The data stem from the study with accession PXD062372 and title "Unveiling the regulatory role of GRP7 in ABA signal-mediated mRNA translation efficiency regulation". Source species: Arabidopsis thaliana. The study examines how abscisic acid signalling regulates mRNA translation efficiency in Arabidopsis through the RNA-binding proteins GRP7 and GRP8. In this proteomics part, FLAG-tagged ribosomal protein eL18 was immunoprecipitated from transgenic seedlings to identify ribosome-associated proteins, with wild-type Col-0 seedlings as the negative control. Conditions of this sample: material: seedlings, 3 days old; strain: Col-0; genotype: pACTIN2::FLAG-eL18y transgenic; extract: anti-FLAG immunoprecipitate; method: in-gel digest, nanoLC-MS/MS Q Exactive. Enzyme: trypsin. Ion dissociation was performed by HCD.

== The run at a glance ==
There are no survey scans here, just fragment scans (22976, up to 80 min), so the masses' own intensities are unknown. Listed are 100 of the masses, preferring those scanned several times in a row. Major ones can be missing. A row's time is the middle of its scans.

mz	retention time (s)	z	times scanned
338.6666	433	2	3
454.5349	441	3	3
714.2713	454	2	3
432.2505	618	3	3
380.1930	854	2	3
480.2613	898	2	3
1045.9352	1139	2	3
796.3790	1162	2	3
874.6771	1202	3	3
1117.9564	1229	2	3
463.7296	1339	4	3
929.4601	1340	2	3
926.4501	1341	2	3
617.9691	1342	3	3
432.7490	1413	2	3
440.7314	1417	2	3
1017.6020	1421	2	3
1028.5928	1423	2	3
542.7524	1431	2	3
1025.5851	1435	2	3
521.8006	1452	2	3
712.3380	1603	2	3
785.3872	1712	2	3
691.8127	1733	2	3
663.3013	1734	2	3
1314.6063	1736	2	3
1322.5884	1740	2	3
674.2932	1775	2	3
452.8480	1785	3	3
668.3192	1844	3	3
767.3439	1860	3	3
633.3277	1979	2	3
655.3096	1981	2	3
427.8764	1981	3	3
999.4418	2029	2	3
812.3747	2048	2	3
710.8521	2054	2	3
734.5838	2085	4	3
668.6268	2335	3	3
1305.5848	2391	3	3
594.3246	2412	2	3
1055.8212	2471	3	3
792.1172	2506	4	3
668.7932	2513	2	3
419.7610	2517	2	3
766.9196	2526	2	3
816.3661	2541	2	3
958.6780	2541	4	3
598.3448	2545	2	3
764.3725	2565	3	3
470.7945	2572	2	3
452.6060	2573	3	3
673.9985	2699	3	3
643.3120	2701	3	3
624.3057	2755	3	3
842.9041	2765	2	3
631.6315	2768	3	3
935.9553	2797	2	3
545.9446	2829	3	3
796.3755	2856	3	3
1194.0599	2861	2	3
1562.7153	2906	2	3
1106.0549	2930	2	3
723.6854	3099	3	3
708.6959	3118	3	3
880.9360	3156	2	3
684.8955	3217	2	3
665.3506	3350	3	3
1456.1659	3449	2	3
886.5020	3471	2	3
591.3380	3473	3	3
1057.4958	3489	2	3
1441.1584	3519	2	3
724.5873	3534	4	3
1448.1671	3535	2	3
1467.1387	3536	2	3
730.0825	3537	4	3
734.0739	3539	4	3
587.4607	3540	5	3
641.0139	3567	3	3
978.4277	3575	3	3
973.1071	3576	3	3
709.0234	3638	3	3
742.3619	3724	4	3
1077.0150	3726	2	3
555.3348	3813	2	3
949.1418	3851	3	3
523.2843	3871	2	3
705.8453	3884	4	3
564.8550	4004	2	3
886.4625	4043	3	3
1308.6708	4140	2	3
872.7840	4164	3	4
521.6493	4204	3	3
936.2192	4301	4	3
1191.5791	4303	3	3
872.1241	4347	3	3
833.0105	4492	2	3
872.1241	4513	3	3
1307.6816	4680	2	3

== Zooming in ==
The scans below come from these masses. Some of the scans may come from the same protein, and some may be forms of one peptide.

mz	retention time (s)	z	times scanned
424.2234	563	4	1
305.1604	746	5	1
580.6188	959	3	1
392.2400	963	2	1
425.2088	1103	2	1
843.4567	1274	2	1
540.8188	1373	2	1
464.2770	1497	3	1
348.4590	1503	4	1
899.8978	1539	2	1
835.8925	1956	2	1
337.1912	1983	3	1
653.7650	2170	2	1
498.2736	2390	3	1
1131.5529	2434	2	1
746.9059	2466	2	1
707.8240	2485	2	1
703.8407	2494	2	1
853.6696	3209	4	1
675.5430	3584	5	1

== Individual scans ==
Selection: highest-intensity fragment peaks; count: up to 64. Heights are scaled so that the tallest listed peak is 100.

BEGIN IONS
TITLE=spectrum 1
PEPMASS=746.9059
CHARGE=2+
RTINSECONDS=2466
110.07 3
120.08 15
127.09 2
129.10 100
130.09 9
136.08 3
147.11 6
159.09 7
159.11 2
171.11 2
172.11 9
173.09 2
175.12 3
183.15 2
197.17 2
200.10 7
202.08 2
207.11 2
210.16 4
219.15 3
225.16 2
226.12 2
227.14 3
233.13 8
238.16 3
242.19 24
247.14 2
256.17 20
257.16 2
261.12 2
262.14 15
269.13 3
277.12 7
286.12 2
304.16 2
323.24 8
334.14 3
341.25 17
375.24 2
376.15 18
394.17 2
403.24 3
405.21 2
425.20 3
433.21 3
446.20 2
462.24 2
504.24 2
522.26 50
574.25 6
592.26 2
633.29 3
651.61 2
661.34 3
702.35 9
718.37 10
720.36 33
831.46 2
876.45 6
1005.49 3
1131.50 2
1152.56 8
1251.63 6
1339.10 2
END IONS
Fragment ions: 147.11 [y1] | 262.14 [y2] | 425.20 [y3] | 522.26 [y4] | 720.36 [y6] | 876.45 [y8] | 1005.49 [y9] | 1152.56 [y10] | 1251.63 [y11] | 242.19 [b2] | 341.25 [b3] | 129.10 [y1-H2O] | 130.09 [y1-NH3] | 504.24 [y4-H2O] | 702.35 [y6-H2O] | 225.16 [b2-NH3] | 323.24 [b3-H2O] | 219.15 [VF-CO internal] | 233.13 [PY-CO internal] | 247.14 [VF internal] | 261.12 [PY internal] | 277.12 [FE internal] | 334.14 [FEG internal] | 375.24 [KVF internal] | 376.15 [PYD internal] | 433.21 [VFEG internal] | 574.25 [PTPYD internal] | 120.08 [imm F] | 136.08 [imm Y]
Likeliest peptide: LKVFEGVPTPYDK (0.99)
From: Large ribosomal subunit protein uL13z (RPL13AA, Q9SFU1)

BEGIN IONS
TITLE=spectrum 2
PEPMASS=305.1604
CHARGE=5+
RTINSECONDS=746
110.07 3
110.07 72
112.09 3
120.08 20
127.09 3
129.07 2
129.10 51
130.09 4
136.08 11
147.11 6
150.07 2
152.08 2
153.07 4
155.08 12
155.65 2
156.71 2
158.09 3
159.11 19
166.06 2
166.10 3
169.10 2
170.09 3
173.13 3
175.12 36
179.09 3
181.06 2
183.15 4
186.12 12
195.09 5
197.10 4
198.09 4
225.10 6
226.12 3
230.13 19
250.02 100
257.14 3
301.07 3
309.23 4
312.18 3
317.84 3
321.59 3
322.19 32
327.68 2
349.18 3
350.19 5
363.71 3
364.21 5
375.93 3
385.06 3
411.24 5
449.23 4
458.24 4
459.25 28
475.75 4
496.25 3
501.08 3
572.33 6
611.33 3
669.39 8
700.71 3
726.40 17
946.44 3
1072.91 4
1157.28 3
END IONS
Fragment ions: 175.12 [y1] | 322.19 [y2] | 459.25 [y3] | 230.13 [y3^2+] | 572.33 [y4] | 669.39 [y5] | 726.40 [y6] | 363.71 [y6^2+] | 475.75 [y8^2+] | 158.09 [y1-NH3] | 127.09 [GP-CO internal] | 155.08 [GP internal] | 195.09 [HG internal] | 197.10 [SH-CO internal] | 225.10 [SH internal] | 110.07 [imm H] | 112.09 [imm R-NH3] | 120.08 [imm F]
Likeliest peptide: MNTKPSHGPIHFR (0.99)
From: Large ribosomal subunit protein uL13z (RPL13AA, Q9SFU1) (or a close relative)

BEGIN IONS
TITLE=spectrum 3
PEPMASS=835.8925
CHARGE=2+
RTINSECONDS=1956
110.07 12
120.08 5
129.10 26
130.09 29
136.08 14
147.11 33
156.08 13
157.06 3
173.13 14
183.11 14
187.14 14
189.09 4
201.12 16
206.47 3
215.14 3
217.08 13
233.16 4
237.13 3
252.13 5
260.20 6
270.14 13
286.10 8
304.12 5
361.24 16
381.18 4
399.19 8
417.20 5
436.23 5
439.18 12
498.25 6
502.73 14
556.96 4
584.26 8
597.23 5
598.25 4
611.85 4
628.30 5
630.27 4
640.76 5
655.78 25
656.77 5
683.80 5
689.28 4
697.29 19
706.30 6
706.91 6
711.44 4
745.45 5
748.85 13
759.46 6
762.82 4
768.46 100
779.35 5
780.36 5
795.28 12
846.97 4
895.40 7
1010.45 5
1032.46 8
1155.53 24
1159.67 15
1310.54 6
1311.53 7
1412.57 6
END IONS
Fragment ions: none
Likeliest peptide: unknown

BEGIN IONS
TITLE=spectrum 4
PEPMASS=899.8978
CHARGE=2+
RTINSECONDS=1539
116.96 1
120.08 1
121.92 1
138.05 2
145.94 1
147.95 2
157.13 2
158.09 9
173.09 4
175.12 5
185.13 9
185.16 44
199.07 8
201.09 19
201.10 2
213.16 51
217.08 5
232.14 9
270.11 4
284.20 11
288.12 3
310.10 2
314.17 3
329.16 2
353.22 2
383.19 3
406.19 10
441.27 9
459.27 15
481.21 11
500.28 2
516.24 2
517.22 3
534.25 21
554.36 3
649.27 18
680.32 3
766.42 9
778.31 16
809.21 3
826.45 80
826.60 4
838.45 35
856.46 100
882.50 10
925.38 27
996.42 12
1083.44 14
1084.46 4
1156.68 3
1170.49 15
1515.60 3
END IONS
Fragment ions: 175.12 [y1] | 232.14 [y2] | 406.19 [y3] | 534.25 [y4] | 649.27 [y5] | 778.31 [y6] | 925.38 [y7] | 996.42 [y8] | 1083.44 [y9] | 1170.49 [y10] | 1515.60 [y13] | 213.16 [b2] | 284.20 [b3] | 158.09 [y1-NH3] | 516.24 [y4-H2O] | 517.22 [y4-NH3] | 185.16 [a2] | 157.13 [LA-CO internal] | 173.09 [AE-CO internal] | 185.13 [LA internal] | 199.07 [ES-H2O internal] | 201.09 [AE internal] | 217.08 [ES internal] | 270.11 [AES-H2O internal] | 288.12 [AES internal] | 314.17 [LAE internal] | 120.08 [imm F]
Likeliest peptide: VLAESESSAFEDQC[Propionamide]GR (0.90)
From: Beta carbonic anhydrase 2, chloroplastic (BCA2, P42737)

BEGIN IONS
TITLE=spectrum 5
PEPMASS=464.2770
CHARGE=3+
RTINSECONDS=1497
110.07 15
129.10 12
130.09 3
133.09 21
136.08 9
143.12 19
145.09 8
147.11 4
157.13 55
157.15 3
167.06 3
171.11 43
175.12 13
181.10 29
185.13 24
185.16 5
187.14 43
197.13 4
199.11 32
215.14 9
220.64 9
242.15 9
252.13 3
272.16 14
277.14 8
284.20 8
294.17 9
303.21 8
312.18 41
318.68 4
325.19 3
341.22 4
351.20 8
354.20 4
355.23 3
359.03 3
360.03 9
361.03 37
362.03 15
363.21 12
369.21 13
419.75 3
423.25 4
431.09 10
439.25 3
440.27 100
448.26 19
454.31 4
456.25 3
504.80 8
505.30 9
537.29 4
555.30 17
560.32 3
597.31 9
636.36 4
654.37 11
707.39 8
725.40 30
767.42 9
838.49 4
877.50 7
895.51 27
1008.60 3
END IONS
Fragment ions: 175.12 [y1] | 312.18 [y2] | 654.37 [y5] | 725.40 [y6] | 363.21 [y6^2+] | 171.11 [b2] | 284.20 [b3] | 838.49 [b9] | 636.36 [y5-H2O] | 318.68 [y5-H2O^2+] | 707.39 [y6-H2O] | 354.20 [y6-H2O^2+] | 143.12 [a2] | 272.16 [GIT internal] | 110.07 [imm H]
Likeliest peptide: IGITLPAATQLHR (0.99)
From: F-box domain-containing protein (AN1_LOCUS14434, A0A654FGV8)

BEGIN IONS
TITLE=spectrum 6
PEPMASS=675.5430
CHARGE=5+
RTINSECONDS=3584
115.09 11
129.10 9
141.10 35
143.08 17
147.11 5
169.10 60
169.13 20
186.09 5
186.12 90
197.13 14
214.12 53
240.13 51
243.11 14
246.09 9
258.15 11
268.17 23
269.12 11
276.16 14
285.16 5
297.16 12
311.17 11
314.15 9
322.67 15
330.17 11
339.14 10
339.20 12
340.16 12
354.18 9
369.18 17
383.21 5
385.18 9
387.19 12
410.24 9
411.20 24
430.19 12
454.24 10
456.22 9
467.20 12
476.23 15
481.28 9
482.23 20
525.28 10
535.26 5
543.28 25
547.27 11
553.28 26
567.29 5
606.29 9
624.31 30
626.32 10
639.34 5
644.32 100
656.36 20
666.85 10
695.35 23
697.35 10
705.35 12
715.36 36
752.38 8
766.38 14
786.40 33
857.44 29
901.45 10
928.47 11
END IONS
Fragment ions: 147.11 [y1] | 276.16 [y2] | 476.23 [y4] | 547.27 [y5] | 644.32 [y6] | 322.67 [y6^2+] | 715.36 [y7] | 786.40 [y8] | 857.44 [y9] | 928.47 [y10] | 705.35 [y17^2+] | 214.12 [b2] | 430.19 [b4] | 543.28 [b5] | 656.36 [b6] | 901.45 [b8] | 129.10 [y1-H2O] | 258.15 [y2-H2O] | 387.19 [y3-H2O] | 626.32 [y6-H2O] | 697.35 [y7-H2O] | 297.16 [b3-H2O] | 639.34 [b6-NH3] | 186.12 [a2] | 115.09 [AA-CO internal] | 141.10 [AP-CO internal] | 143.08 [AA internal] | 169.10 [AP internal] | 169.13 [PV-CO internal] | 186.09 [GAG internal] | 197.13 [PV internal] | 240.13 [AAP internal] | 243.11 [GAGG internal] | 246.09 [MN internal] | 268.17 [APV internal] | 285.16 [VGAG internal] | 311.17 [AAAP internal] | 330.17 [TDL internal] | 339.20 [APVA internal] | 354.18 [PAAGG internal] | 369.18 [PAAE internal] | 410.24 [PVAAA internal] | 411.20 [PAAGGG internal] | 481.28 [PVAAAA internal]
Likeliest peptide: NVTDLIMNVGAGGGGGAPVAAAAPAAGGGAAAAAPAAEEK (0.90)
From: Pyruvate dehydrogenase E1 component subunit alpha (AT9943_LOCUS7, A0A7G2DRX4)

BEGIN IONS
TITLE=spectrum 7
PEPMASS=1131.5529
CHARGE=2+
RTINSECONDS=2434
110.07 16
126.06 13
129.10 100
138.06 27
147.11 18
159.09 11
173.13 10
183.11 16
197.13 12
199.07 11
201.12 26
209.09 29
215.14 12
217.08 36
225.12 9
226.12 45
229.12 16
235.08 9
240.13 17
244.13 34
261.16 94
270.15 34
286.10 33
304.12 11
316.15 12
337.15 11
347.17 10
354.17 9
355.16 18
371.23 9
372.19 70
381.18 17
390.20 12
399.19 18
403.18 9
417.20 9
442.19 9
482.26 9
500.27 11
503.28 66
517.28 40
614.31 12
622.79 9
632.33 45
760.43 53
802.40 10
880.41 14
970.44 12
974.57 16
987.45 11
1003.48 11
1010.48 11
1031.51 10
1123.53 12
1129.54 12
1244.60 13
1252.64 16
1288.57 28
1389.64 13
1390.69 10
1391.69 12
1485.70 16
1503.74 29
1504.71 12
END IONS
Fragment ions: 147.11 [y1] | 261.16 [y2] | 390.20 [y3] | 503.28 [y4] | 632.33 [y5] | 760.43 [y6] | 974.57 [y8] | 1252.64 [y10] | 1503.74 [y12] | 1031.51 [y17^2+] | 201.12 [b2] | 417.20 [b4] | 1010.48 [b9] | 1288.57 [b11] | 880.41 [b15^2+] | 129.10 [y1-H2O] | 244.13 [y2-NH3] | 372.19 [y3-H2O] | 614.31 [y5-H2O] | 183.11 [b2-H2O] | 270.15 [b3-H2O] | 399.19 [b4-H2O] | 173.13 [a2] | 197.13 [TI-H2O internal] | 199.07 [SE-H2O internal] | 215.14 [TI internal] | 217.08 [SE internal] | 229.12 [EV internal] | 286.10 [SSE-H2O internal] | 304.12 [SSE internal] | 316.15 [SEV internal] | 371.23 [IKE internal] | 403.18 [SSEV internal] | 500.27 [KELE internal] | 110.07 [imm H] | 159.09 [imm W]
Likeliest peptide: LSSEVGWNHYDTIKELENK (0.99)
From: Large ribosomal subunit protein uL13z (RPL13AA, Q9SFU1)

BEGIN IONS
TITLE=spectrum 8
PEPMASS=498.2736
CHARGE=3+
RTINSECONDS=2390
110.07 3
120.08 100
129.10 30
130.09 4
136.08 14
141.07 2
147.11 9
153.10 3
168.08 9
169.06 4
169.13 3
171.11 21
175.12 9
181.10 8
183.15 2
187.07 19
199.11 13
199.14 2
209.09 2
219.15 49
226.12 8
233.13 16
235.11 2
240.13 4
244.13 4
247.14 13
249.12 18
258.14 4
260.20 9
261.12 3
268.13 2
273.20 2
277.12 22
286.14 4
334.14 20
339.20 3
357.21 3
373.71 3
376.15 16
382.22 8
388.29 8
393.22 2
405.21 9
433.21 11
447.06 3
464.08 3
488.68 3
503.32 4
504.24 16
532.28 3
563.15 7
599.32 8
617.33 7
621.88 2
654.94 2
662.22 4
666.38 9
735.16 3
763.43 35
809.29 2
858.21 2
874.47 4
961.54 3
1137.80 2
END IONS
Fragment ions: 147.11 [y1] | 260.20 [y2] | 388.29 [y3] | 503.32 [y4] | 666.38 [y5] | 763.43 [y6] | 382.22 [y6^2+] | 961.54 [y8] | 247.14 [b2] | 433.21 [b4] | 532.28 [b5] | 129.10 [y1-H2O] | 130.09 [y1-NH3] | 219.15 [a2] | 405.21 [a4] | 169.06 [EG-H2O internal] | 171.11 [PT-CO internal] | 181.10 [PT-H2O internal] | 187.07 [EG internal] | 199.11 [PT internal] | 233.13 [PY-CO internal] | 244.13 [DK internal] | 249.12 [FE-CO internal] | 261.12 [PY internal] | 268.13 [EGV-H2O internal] | 277.12 [FE internal] | 286.14 [EGV internal] | 334.14 [FEG internal] | 357.21 [DKI internal] | 376.15 [PYD internal] | 617.33 [PYDKI internal] | 120.08 [imm F] | 136.08 [imm Y]
Likeliest peptide: VFEGVPTPYDKIK (0.99)
From: Large ribosomal subunit protein uL13z (RPL13AA, Q9SFU1)

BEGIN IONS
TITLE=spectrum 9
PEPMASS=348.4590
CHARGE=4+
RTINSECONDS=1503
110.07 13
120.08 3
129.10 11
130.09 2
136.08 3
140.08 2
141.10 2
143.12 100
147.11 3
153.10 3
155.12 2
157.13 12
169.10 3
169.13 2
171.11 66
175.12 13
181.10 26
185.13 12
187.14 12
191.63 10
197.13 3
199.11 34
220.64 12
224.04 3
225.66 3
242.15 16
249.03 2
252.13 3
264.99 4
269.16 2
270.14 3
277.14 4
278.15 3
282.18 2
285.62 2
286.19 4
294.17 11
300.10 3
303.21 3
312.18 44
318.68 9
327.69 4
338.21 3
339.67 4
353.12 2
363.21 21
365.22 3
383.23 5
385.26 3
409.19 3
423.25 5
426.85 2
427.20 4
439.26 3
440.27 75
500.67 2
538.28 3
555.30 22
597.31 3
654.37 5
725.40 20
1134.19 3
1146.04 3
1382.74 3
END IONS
The same neutral mass as scan 5, at another charge and at about the same time. Recurring here: scan 5's b2, y1, y2, y5, y6 and y6^2+.
Fragment ions: 175.12 [y1] | 312.18 [y2] | 654.37 [y5] | 327.69 [y5^2+] | 725.40 [y6] | 363.21 [y6^2+] | 171.11 [b2] | 318.68 [y5-H2O^2+] | 153.10 [b2-H2O] | 143.12 [a2] | 141.10 [PA-CO internal] | 169.10 [PA internal] | 242.15 [QL internal] | 282.18 [LPA internal] | 383.23 [TLPA internal] | 110.07 [imm H]
Likeliest peptide: IGITLPAATQLHR (0.90)
From: F-box domain-containing protein (AN1_LOCUS14434, A0A654FGV8)

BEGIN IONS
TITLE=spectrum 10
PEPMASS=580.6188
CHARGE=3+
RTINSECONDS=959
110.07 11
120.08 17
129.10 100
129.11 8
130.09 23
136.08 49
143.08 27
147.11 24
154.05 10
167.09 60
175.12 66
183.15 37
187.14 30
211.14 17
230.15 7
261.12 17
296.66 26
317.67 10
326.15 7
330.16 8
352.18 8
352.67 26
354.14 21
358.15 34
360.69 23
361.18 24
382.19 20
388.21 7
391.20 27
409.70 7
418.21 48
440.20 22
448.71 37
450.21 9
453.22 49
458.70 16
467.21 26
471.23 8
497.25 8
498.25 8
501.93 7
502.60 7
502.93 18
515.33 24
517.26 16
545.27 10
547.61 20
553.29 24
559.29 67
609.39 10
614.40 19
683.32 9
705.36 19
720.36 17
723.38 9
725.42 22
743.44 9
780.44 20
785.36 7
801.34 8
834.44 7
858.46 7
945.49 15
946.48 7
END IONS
Fragment ions: 175.12 [y1] | 515.33 [y4] | 614.40 [y5] | 391.20 [y6^2+] | 448.71 [y7^2+] | 502.60 [y12^3+] | 382.19 [y6-H2O^2+] | 440.20 [y7-NH3^2+] | 780.44 [b7-CH4SO] | 471.23 [b8-H2O^2+] | 559.29 [parent-CH4SO^3+]
Likeliest peptide: SM[Oxidation]PIRKDDEVQIVR with a calcium ion in place of two protons (+37.947 Da); the site is not settled (0.40) / something unlisted (0.60)
From: Large ribosomal subunit protein uL24z (RPL26A, P51414), if the peptide is right

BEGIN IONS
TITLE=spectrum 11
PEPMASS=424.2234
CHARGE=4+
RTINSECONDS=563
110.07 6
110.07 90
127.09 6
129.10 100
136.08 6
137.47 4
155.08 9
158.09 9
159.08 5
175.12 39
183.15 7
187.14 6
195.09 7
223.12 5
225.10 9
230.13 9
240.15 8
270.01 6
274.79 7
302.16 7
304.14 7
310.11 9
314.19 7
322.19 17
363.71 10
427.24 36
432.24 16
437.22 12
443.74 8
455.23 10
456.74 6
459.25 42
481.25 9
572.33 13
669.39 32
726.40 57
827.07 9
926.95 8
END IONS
Relative to scan 2, this peptide measures about 172.10 Da heavier. The peaks in common include scan 2's y1, y2, y3, y3^2+, y4, y5, y6 and y6^2+.
Fragment ions: 175.12 [y1] | 322.19 [y2] | 459.25 [y3] | 230.13 [y3^2+] | 572.33 [y4] | 669.39 [y5] | 726.40 [y6] | 363.71 [y6^2+] | 432.24 [y7^2+] | 158.09 [y1-NH3] | 240.15 [b2-CH4SO] | 127.09 [GP-CO internal] | 155.08 [GP internal] | 195.09 [HG internal] | 225.10 [SH internal] | 110.07 [imm H]
Likeliest peptide: RM[Oxidation]NTKPSHGPIHFR (0.99)
From: Large ribosomal subunit protein uL13z (RPL13AA, Q9SFU1) (or a close relative)

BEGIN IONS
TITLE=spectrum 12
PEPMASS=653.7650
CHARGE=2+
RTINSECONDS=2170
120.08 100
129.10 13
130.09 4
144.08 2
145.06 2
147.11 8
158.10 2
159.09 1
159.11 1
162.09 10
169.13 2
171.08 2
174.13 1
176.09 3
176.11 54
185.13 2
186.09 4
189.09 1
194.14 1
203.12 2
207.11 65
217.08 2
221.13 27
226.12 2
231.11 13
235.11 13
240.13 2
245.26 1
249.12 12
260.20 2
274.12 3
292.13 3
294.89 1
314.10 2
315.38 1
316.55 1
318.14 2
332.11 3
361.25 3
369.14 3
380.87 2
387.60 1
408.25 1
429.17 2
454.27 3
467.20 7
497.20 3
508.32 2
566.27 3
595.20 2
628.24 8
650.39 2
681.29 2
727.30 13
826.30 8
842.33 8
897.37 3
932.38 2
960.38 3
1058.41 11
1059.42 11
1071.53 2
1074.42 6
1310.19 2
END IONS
Fragment ions: 369.14 [y3] | 497.20 [y4] | 628.24 [y5] | 727.30 [y6] | 842.33 [y7] | 1058.41 [y9] | 249.12 [b2] | 231.11 [b2-H2O] | 318.14 [b3-H2O] | 221.13 [a2] | 171.08 [TS-H2O internal] | 189.09 [TS internal] | 217.08 [SE internal] | 314.10 [SED-H2O internal] | 332.11 [SED internal] | 120.08 [imm F] | 1059.42 [y9 13C]
Likeliest peptide: FTSEDVMQNVD, carrying a sodium ion in place of a proton (+21.982 Da) at an undetermined site (0.90)
From: Large ribosomal subunit protein uL24z (RPL26A, P51414)

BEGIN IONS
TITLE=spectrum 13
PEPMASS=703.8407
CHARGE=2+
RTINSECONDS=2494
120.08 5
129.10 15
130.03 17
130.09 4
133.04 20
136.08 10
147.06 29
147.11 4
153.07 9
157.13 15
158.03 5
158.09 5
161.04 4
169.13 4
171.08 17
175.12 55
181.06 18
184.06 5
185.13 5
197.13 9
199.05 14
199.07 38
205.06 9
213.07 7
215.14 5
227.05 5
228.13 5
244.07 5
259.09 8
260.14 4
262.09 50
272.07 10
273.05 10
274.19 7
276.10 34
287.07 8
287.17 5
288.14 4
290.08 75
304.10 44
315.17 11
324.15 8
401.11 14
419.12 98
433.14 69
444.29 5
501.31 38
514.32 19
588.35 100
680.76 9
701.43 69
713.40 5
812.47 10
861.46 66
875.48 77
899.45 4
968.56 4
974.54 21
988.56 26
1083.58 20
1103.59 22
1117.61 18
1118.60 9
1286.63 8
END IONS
Fragment ions: 175.12 [y1] | 274.19 [y2] | 444.29 [y4] | 501.31 [y5] | 588.35 [y6] | 701.43 [y7] | 875.48 [y8] | 988.56 [y9] | 290.08 [b2] | 419.12 [b3] | 158.09 [y1-NH3] | 272.07 [b2-H2O] | 401.11 [b3-H2O] | 133.04 [a1] | 262.09 [a2] | 228.13 [GGL internal] | 259.09 [EE internal] | 260.14 [IC[Propionamide]-CO internal] | 288.14 [IC[Propionamide] internal] | 315.17 [LSGG internal]
Likeliest peptide: C[Carbamidomethyl]EEIC[Propionamide]LSGGLVR (0.90)
From: Large ribosomal subunit protein uL13z (RPL13AA, Q9SFU1) (or a close relative)

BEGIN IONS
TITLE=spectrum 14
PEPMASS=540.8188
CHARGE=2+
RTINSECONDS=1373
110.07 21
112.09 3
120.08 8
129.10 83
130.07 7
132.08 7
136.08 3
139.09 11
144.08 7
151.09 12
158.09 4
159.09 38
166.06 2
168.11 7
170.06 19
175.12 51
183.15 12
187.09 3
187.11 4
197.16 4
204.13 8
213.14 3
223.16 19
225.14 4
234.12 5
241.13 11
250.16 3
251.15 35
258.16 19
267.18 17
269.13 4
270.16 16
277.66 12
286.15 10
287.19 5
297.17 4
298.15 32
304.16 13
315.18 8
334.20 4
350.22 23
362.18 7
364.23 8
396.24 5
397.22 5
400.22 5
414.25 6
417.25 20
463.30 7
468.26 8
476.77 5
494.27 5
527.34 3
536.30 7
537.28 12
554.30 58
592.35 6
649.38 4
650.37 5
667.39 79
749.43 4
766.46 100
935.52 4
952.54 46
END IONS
Fragment ions: 175.12 [y1] | 304.16 [y2] | 417.25 [y3] | 554.30 [y4] | 277.66 [y4^2+] | 667.39 [y5] | 334.20 [y5^2+] | 766.46 [y6] | 952.54 [y7] | 476.77 [y7^2+] | 315.18 [b2] | 414.25 [b3] | 527.34 [b4] | 158.09 [y1-NH3] | 400.22 [y3-NH3] | 536.30 [y4-H2O] | 537.28 [y4-NH3] | 649.38 [y5-H2O] | 749.43 [y6-NH3] | 935.52 [y7-NH3] | 468.26 [y7-NH3^2+] | 297.17 [b2-H2O] | 298.15 [b2-NH3] | 396.24 [b3-H2O] | 397.22 [b3-NH3] | 287.19 [a2] | 223.16 [IH-CO internal] | 251.15 [IH internal] | 258.16 [WV-CO internal] | 286.15 [WV internal] | 350.22 [VIH internal] | 364.23 [IHI internal] | 463.30 [VIHI internal] | 110.07 [imm H] | 112.09 [imm R-NH3] | 159.09 [imm W]
Likeliest peptide: KWVIHIER (0.99)
From: Large ribosomal subunit protein uL24z (RPL26A, P51414) (or a close relative)

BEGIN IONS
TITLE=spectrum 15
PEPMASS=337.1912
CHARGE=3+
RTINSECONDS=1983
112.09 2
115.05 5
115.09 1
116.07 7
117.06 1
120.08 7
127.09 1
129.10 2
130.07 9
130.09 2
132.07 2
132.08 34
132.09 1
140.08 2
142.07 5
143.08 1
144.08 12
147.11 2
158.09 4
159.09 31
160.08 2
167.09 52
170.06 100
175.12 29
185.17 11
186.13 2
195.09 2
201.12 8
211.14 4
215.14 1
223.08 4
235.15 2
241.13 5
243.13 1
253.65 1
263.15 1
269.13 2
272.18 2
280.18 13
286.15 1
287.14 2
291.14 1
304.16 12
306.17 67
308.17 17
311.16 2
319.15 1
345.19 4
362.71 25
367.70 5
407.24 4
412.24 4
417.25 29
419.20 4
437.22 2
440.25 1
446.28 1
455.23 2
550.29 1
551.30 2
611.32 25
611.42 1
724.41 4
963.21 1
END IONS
Relative to scan 14, this peptide measures about 71.07 Da lighter. Recurring here: that scan's y1, y2 and y3.
Fragment ions: 175.12 [y1] | 304.16 [y2] | 417.25 [y3] | 611.32 [y4] | 306.17 [y4^2+] | 724.41 [y5] | 362.71 [y5^2+] | 412.24 [y6^2+] | 286.15 [b2] | 158.09 [y1-NH3] | 287.14 [y2-NH3] | 407.24 [VIH[Carbamidomethyl] internal] | 419.20 [H[Carbamidomethyl]IE-H2O internal] | 437.22 [H[Carbamidomethyl]IE internal] | 550.29 [IH[Carbamidomethyl]IE internal] | 112.09 [imm R-NH3] | 159.09 [imm W]
Likeliest peptide: WVIH[Carbamidomethyl]IER (0.90)
From: Large ribosomal subunit protein uL24z (RPL26A, P51414) (or a close relative)

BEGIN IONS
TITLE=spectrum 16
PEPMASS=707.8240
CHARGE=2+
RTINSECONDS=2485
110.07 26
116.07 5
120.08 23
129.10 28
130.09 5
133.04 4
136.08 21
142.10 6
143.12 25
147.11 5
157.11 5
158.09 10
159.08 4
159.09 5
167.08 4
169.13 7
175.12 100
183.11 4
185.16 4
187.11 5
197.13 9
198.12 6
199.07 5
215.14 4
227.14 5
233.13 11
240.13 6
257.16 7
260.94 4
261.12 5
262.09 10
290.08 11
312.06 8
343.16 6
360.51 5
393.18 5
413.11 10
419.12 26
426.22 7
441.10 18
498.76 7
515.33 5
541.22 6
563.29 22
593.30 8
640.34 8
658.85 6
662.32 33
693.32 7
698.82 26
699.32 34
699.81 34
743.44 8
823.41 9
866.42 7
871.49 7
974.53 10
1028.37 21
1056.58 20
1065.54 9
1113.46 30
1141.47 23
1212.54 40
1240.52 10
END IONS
Fragment ions: none
Likeliest peptide: no reliable match

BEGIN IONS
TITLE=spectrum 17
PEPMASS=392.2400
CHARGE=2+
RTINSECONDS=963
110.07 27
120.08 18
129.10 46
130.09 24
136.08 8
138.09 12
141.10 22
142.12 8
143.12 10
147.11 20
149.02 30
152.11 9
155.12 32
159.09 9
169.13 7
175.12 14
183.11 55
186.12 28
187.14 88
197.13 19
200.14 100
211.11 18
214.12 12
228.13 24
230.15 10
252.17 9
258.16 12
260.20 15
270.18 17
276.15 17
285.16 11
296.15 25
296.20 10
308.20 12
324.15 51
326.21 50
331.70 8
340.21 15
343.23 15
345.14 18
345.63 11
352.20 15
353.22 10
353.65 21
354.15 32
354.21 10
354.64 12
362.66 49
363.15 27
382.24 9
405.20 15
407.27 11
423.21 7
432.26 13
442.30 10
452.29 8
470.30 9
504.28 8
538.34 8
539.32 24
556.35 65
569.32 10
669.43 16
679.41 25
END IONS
Fragment ions: 147.11 [y1] | 556.35 [y5] | 669.43 [y6] | 228.13 [b2] | 129.10 [y1-H2O] | 130.09 [y1-NH3] | 539.32 [y5-NH3] | 211.11 [b2-NH3] | 200.14 [a2]
Likeliest peptide: NLAIPQK (0.25) / NLKPSPK (0.05) / something unlisted (0.70)
The fragments do not clearly separate these candidates.

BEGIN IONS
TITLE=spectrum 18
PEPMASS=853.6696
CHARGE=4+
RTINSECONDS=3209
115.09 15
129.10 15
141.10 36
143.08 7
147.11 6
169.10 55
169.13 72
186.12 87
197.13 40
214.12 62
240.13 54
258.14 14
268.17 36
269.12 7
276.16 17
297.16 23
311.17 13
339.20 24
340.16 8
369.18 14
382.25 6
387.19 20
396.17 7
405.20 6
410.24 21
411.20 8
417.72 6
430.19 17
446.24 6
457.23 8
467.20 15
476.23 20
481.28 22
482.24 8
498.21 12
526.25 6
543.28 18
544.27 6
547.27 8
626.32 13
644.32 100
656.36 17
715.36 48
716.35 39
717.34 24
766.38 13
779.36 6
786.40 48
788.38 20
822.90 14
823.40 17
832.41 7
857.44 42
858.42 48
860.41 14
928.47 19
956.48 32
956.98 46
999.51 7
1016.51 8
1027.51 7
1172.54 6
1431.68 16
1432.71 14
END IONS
Fragment ions: none
Likeliest peptide: unknown

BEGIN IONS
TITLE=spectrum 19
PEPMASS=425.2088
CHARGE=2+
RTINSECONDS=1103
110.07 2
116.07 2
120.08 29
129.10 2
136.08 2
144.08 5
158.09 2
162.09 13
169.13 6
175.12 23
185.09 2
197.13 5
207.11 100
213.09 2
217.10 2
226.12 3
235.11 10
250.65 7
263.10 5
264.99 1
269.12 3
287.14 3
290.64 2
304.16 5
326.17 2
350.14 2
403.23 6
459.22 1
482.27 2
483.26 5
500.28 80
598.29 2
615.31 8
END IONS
Fragment ions: 175.12 [y1] | 304.16 [y2] | 403.23 [y3] | 500.28 [y4] | 250.65 [y4^2+] | 615.31 [y5] | 235.11 [b2] | 350.14 [b3] | 158.09 [y1-NH3] | 287.14 [y2-NH3] | 482.27 [y4-H2O] | 483.26 [y4-NH3] | 598.29 [y5-NH3] | 217.10 [b2-H2O] | 207.11 [a2] | 169.13 [PV-CO internal] | 185.09 [DP-CO internal] | 197.13 [PV internal] | 213.09 [DP internal] | 263.10 [FD internal] | 326.17 [PVE internal] | 120.08 [imm F]
Likeliest peptide: SFDPVER (0.99)
From: Beta carbonic anhydrase 2, chloroplastic (BCA2, P42737)

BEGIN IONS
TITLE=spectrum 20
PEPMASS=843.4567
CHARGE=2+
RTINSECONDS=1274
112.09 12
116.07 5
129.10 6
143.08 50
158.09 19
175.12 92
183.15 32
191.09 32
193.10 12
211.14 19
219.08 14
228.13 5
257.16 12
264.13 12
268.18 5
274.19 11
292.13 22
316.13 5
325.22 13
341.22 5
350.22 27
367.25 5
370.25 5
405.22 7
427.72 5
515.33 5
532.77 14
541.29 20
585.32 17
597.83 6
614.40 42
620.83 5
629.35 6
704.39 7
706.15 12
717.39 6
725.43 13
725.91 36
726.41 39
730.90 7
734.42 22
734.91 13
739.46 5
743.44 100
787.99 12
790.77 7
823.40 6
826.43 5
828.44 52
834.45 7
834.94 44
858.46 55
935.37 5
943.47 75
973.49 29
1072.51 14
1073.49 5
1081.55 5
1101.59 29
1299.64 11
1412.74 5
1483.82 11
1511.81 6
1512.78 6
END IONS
Fragment ions: 175.12 [y1] | 274.19 [y2] | 515.33 [y4] | 614.40 [y5] | 743.44 [y6] | 858.46 [y7] | 973.49 [y8] | 1101.59 [y9] | 629.35 [y10^2+] | 734.42 [y12^2+] | 219.08 [b2] | 316.13 [b3] | 585.32 [b5] | 828.44 [b7] | 943.47 [b8] | 1072.51 [b9] | 1299.64 [b11] | 1412.74 [b12] | 158.09 [y1-NH3] | 257.16 [y2-NH3] | 370.25 [y3-NH3] | 725.43 [y6-H2O] | 726.41 [y6-NH3] | 620.83 [y10-NH3^2+] | 725.91 [y12-NH3^2+] | 191.09 [a2] | 834.45 [parent-H2O^2+] | 834.94 [parent-NH3^2+] | 183.15 [PI-CO internal] | 211.14 [PI internal] | 228.13 [VQ internal] | 341.22 [VQI internal] | 367.25 [PIR internal] | 112.09 [imm R-NH3]
Likeliest peptide: SMPIRKDDEVQIVR (0.99)
From: Large ribosomal subunit protein uL24z (RPL26A, P51414)

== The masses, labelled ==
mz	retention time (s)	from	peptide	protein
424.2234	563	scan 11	RM[Oxidation]NTKPSHGPIHFR	RPL13AA (or a close relative)
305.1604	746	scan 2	MNTKPSHGPIHFR	RPL13AA (or a close relative)
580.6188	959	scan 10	SM[Oxidation]PIRKDDEVQIVR plus a calcium ion in place of two protons (+37.947 Da), site not determined (only a guess)	RPL26A, if the peptide is right
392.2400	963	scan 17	NLAIPQK (only a guess)	-
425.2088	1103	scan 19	SFDPVER	BCA2
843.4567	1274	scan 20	SMPIRKDDEVQIVR	RPL26A
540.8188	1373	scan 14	KWVIHIER	RPL26A (or a close relative)
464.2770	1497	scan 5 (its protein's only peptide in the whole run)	IGITLPAATQLHR	F-box domain-containing protein (A0A654FGV8) (rests on one peptide)
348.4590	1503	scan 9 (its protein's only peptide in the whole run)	IGITLPAATQLHR	F-box domain-containing protein (A0A654FGV8) (rests on one peptide)
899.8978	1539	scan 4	VLAESESSAFEDQC[Propionamide]GR	BCA2
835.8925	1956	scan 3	unknown	-
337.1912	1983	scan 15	WVIH[Carbamidomethyl]IER	RPL26A (or a close relative)
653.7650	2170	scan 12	FTSEDVMQNVD plus a sodium ion in place of a proton (+21.982 Da), site not determined	RPL26A
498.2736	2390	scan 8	VFEGVPTPYDKIK	RPL13AA
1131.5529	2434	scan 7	LSSEVGWNHYDTIKELENK	RPL13AA
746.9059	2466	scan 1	LKVFEGVPTPYDK	RPL13AA
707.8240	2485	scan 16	unknown	-
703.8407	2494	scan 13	C[Carbamidomethyl]EEIC[Propionamide]LSGGLVR	RPL13AA (or a close relative)
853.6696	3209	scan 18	unknown	-
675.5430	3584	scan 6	NVTDLIMNVGAGGGGGAPVAAAAPAAGGGAAAAAPAAEEK	Pyruvate dehydrogenase E1 component subunit alpha (A0A7G2DRX4)

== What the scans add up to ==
- Scans 1, 2, 7, 8, 11 and 13: 6 peptides of Large ribosomal subunit protein uL13z (RPL13AA, Q9SFU1). These scans cover residues 43-54, 66-79, 107-121 and 146-164 of its 206 residues. 3 of the peptides could also come from a close relative.
- Scans 4 and 19: 2 peptides of Beta carbonic anhydrase 2, chloroplastic (BCA2, P42737). These scans cover residues 120-126 and 259-274 of its 331 residues.
- Scans 12, 14, 15 and 20: 4 peptides of Large ribosomal subunit protein uL24z (RPL26A, P51414). These scans cover residues 46-59, 76-83 and 136-146 of its 146 residues. 2 of the peptides could also come from a close relative. Scan 10 may belong here too.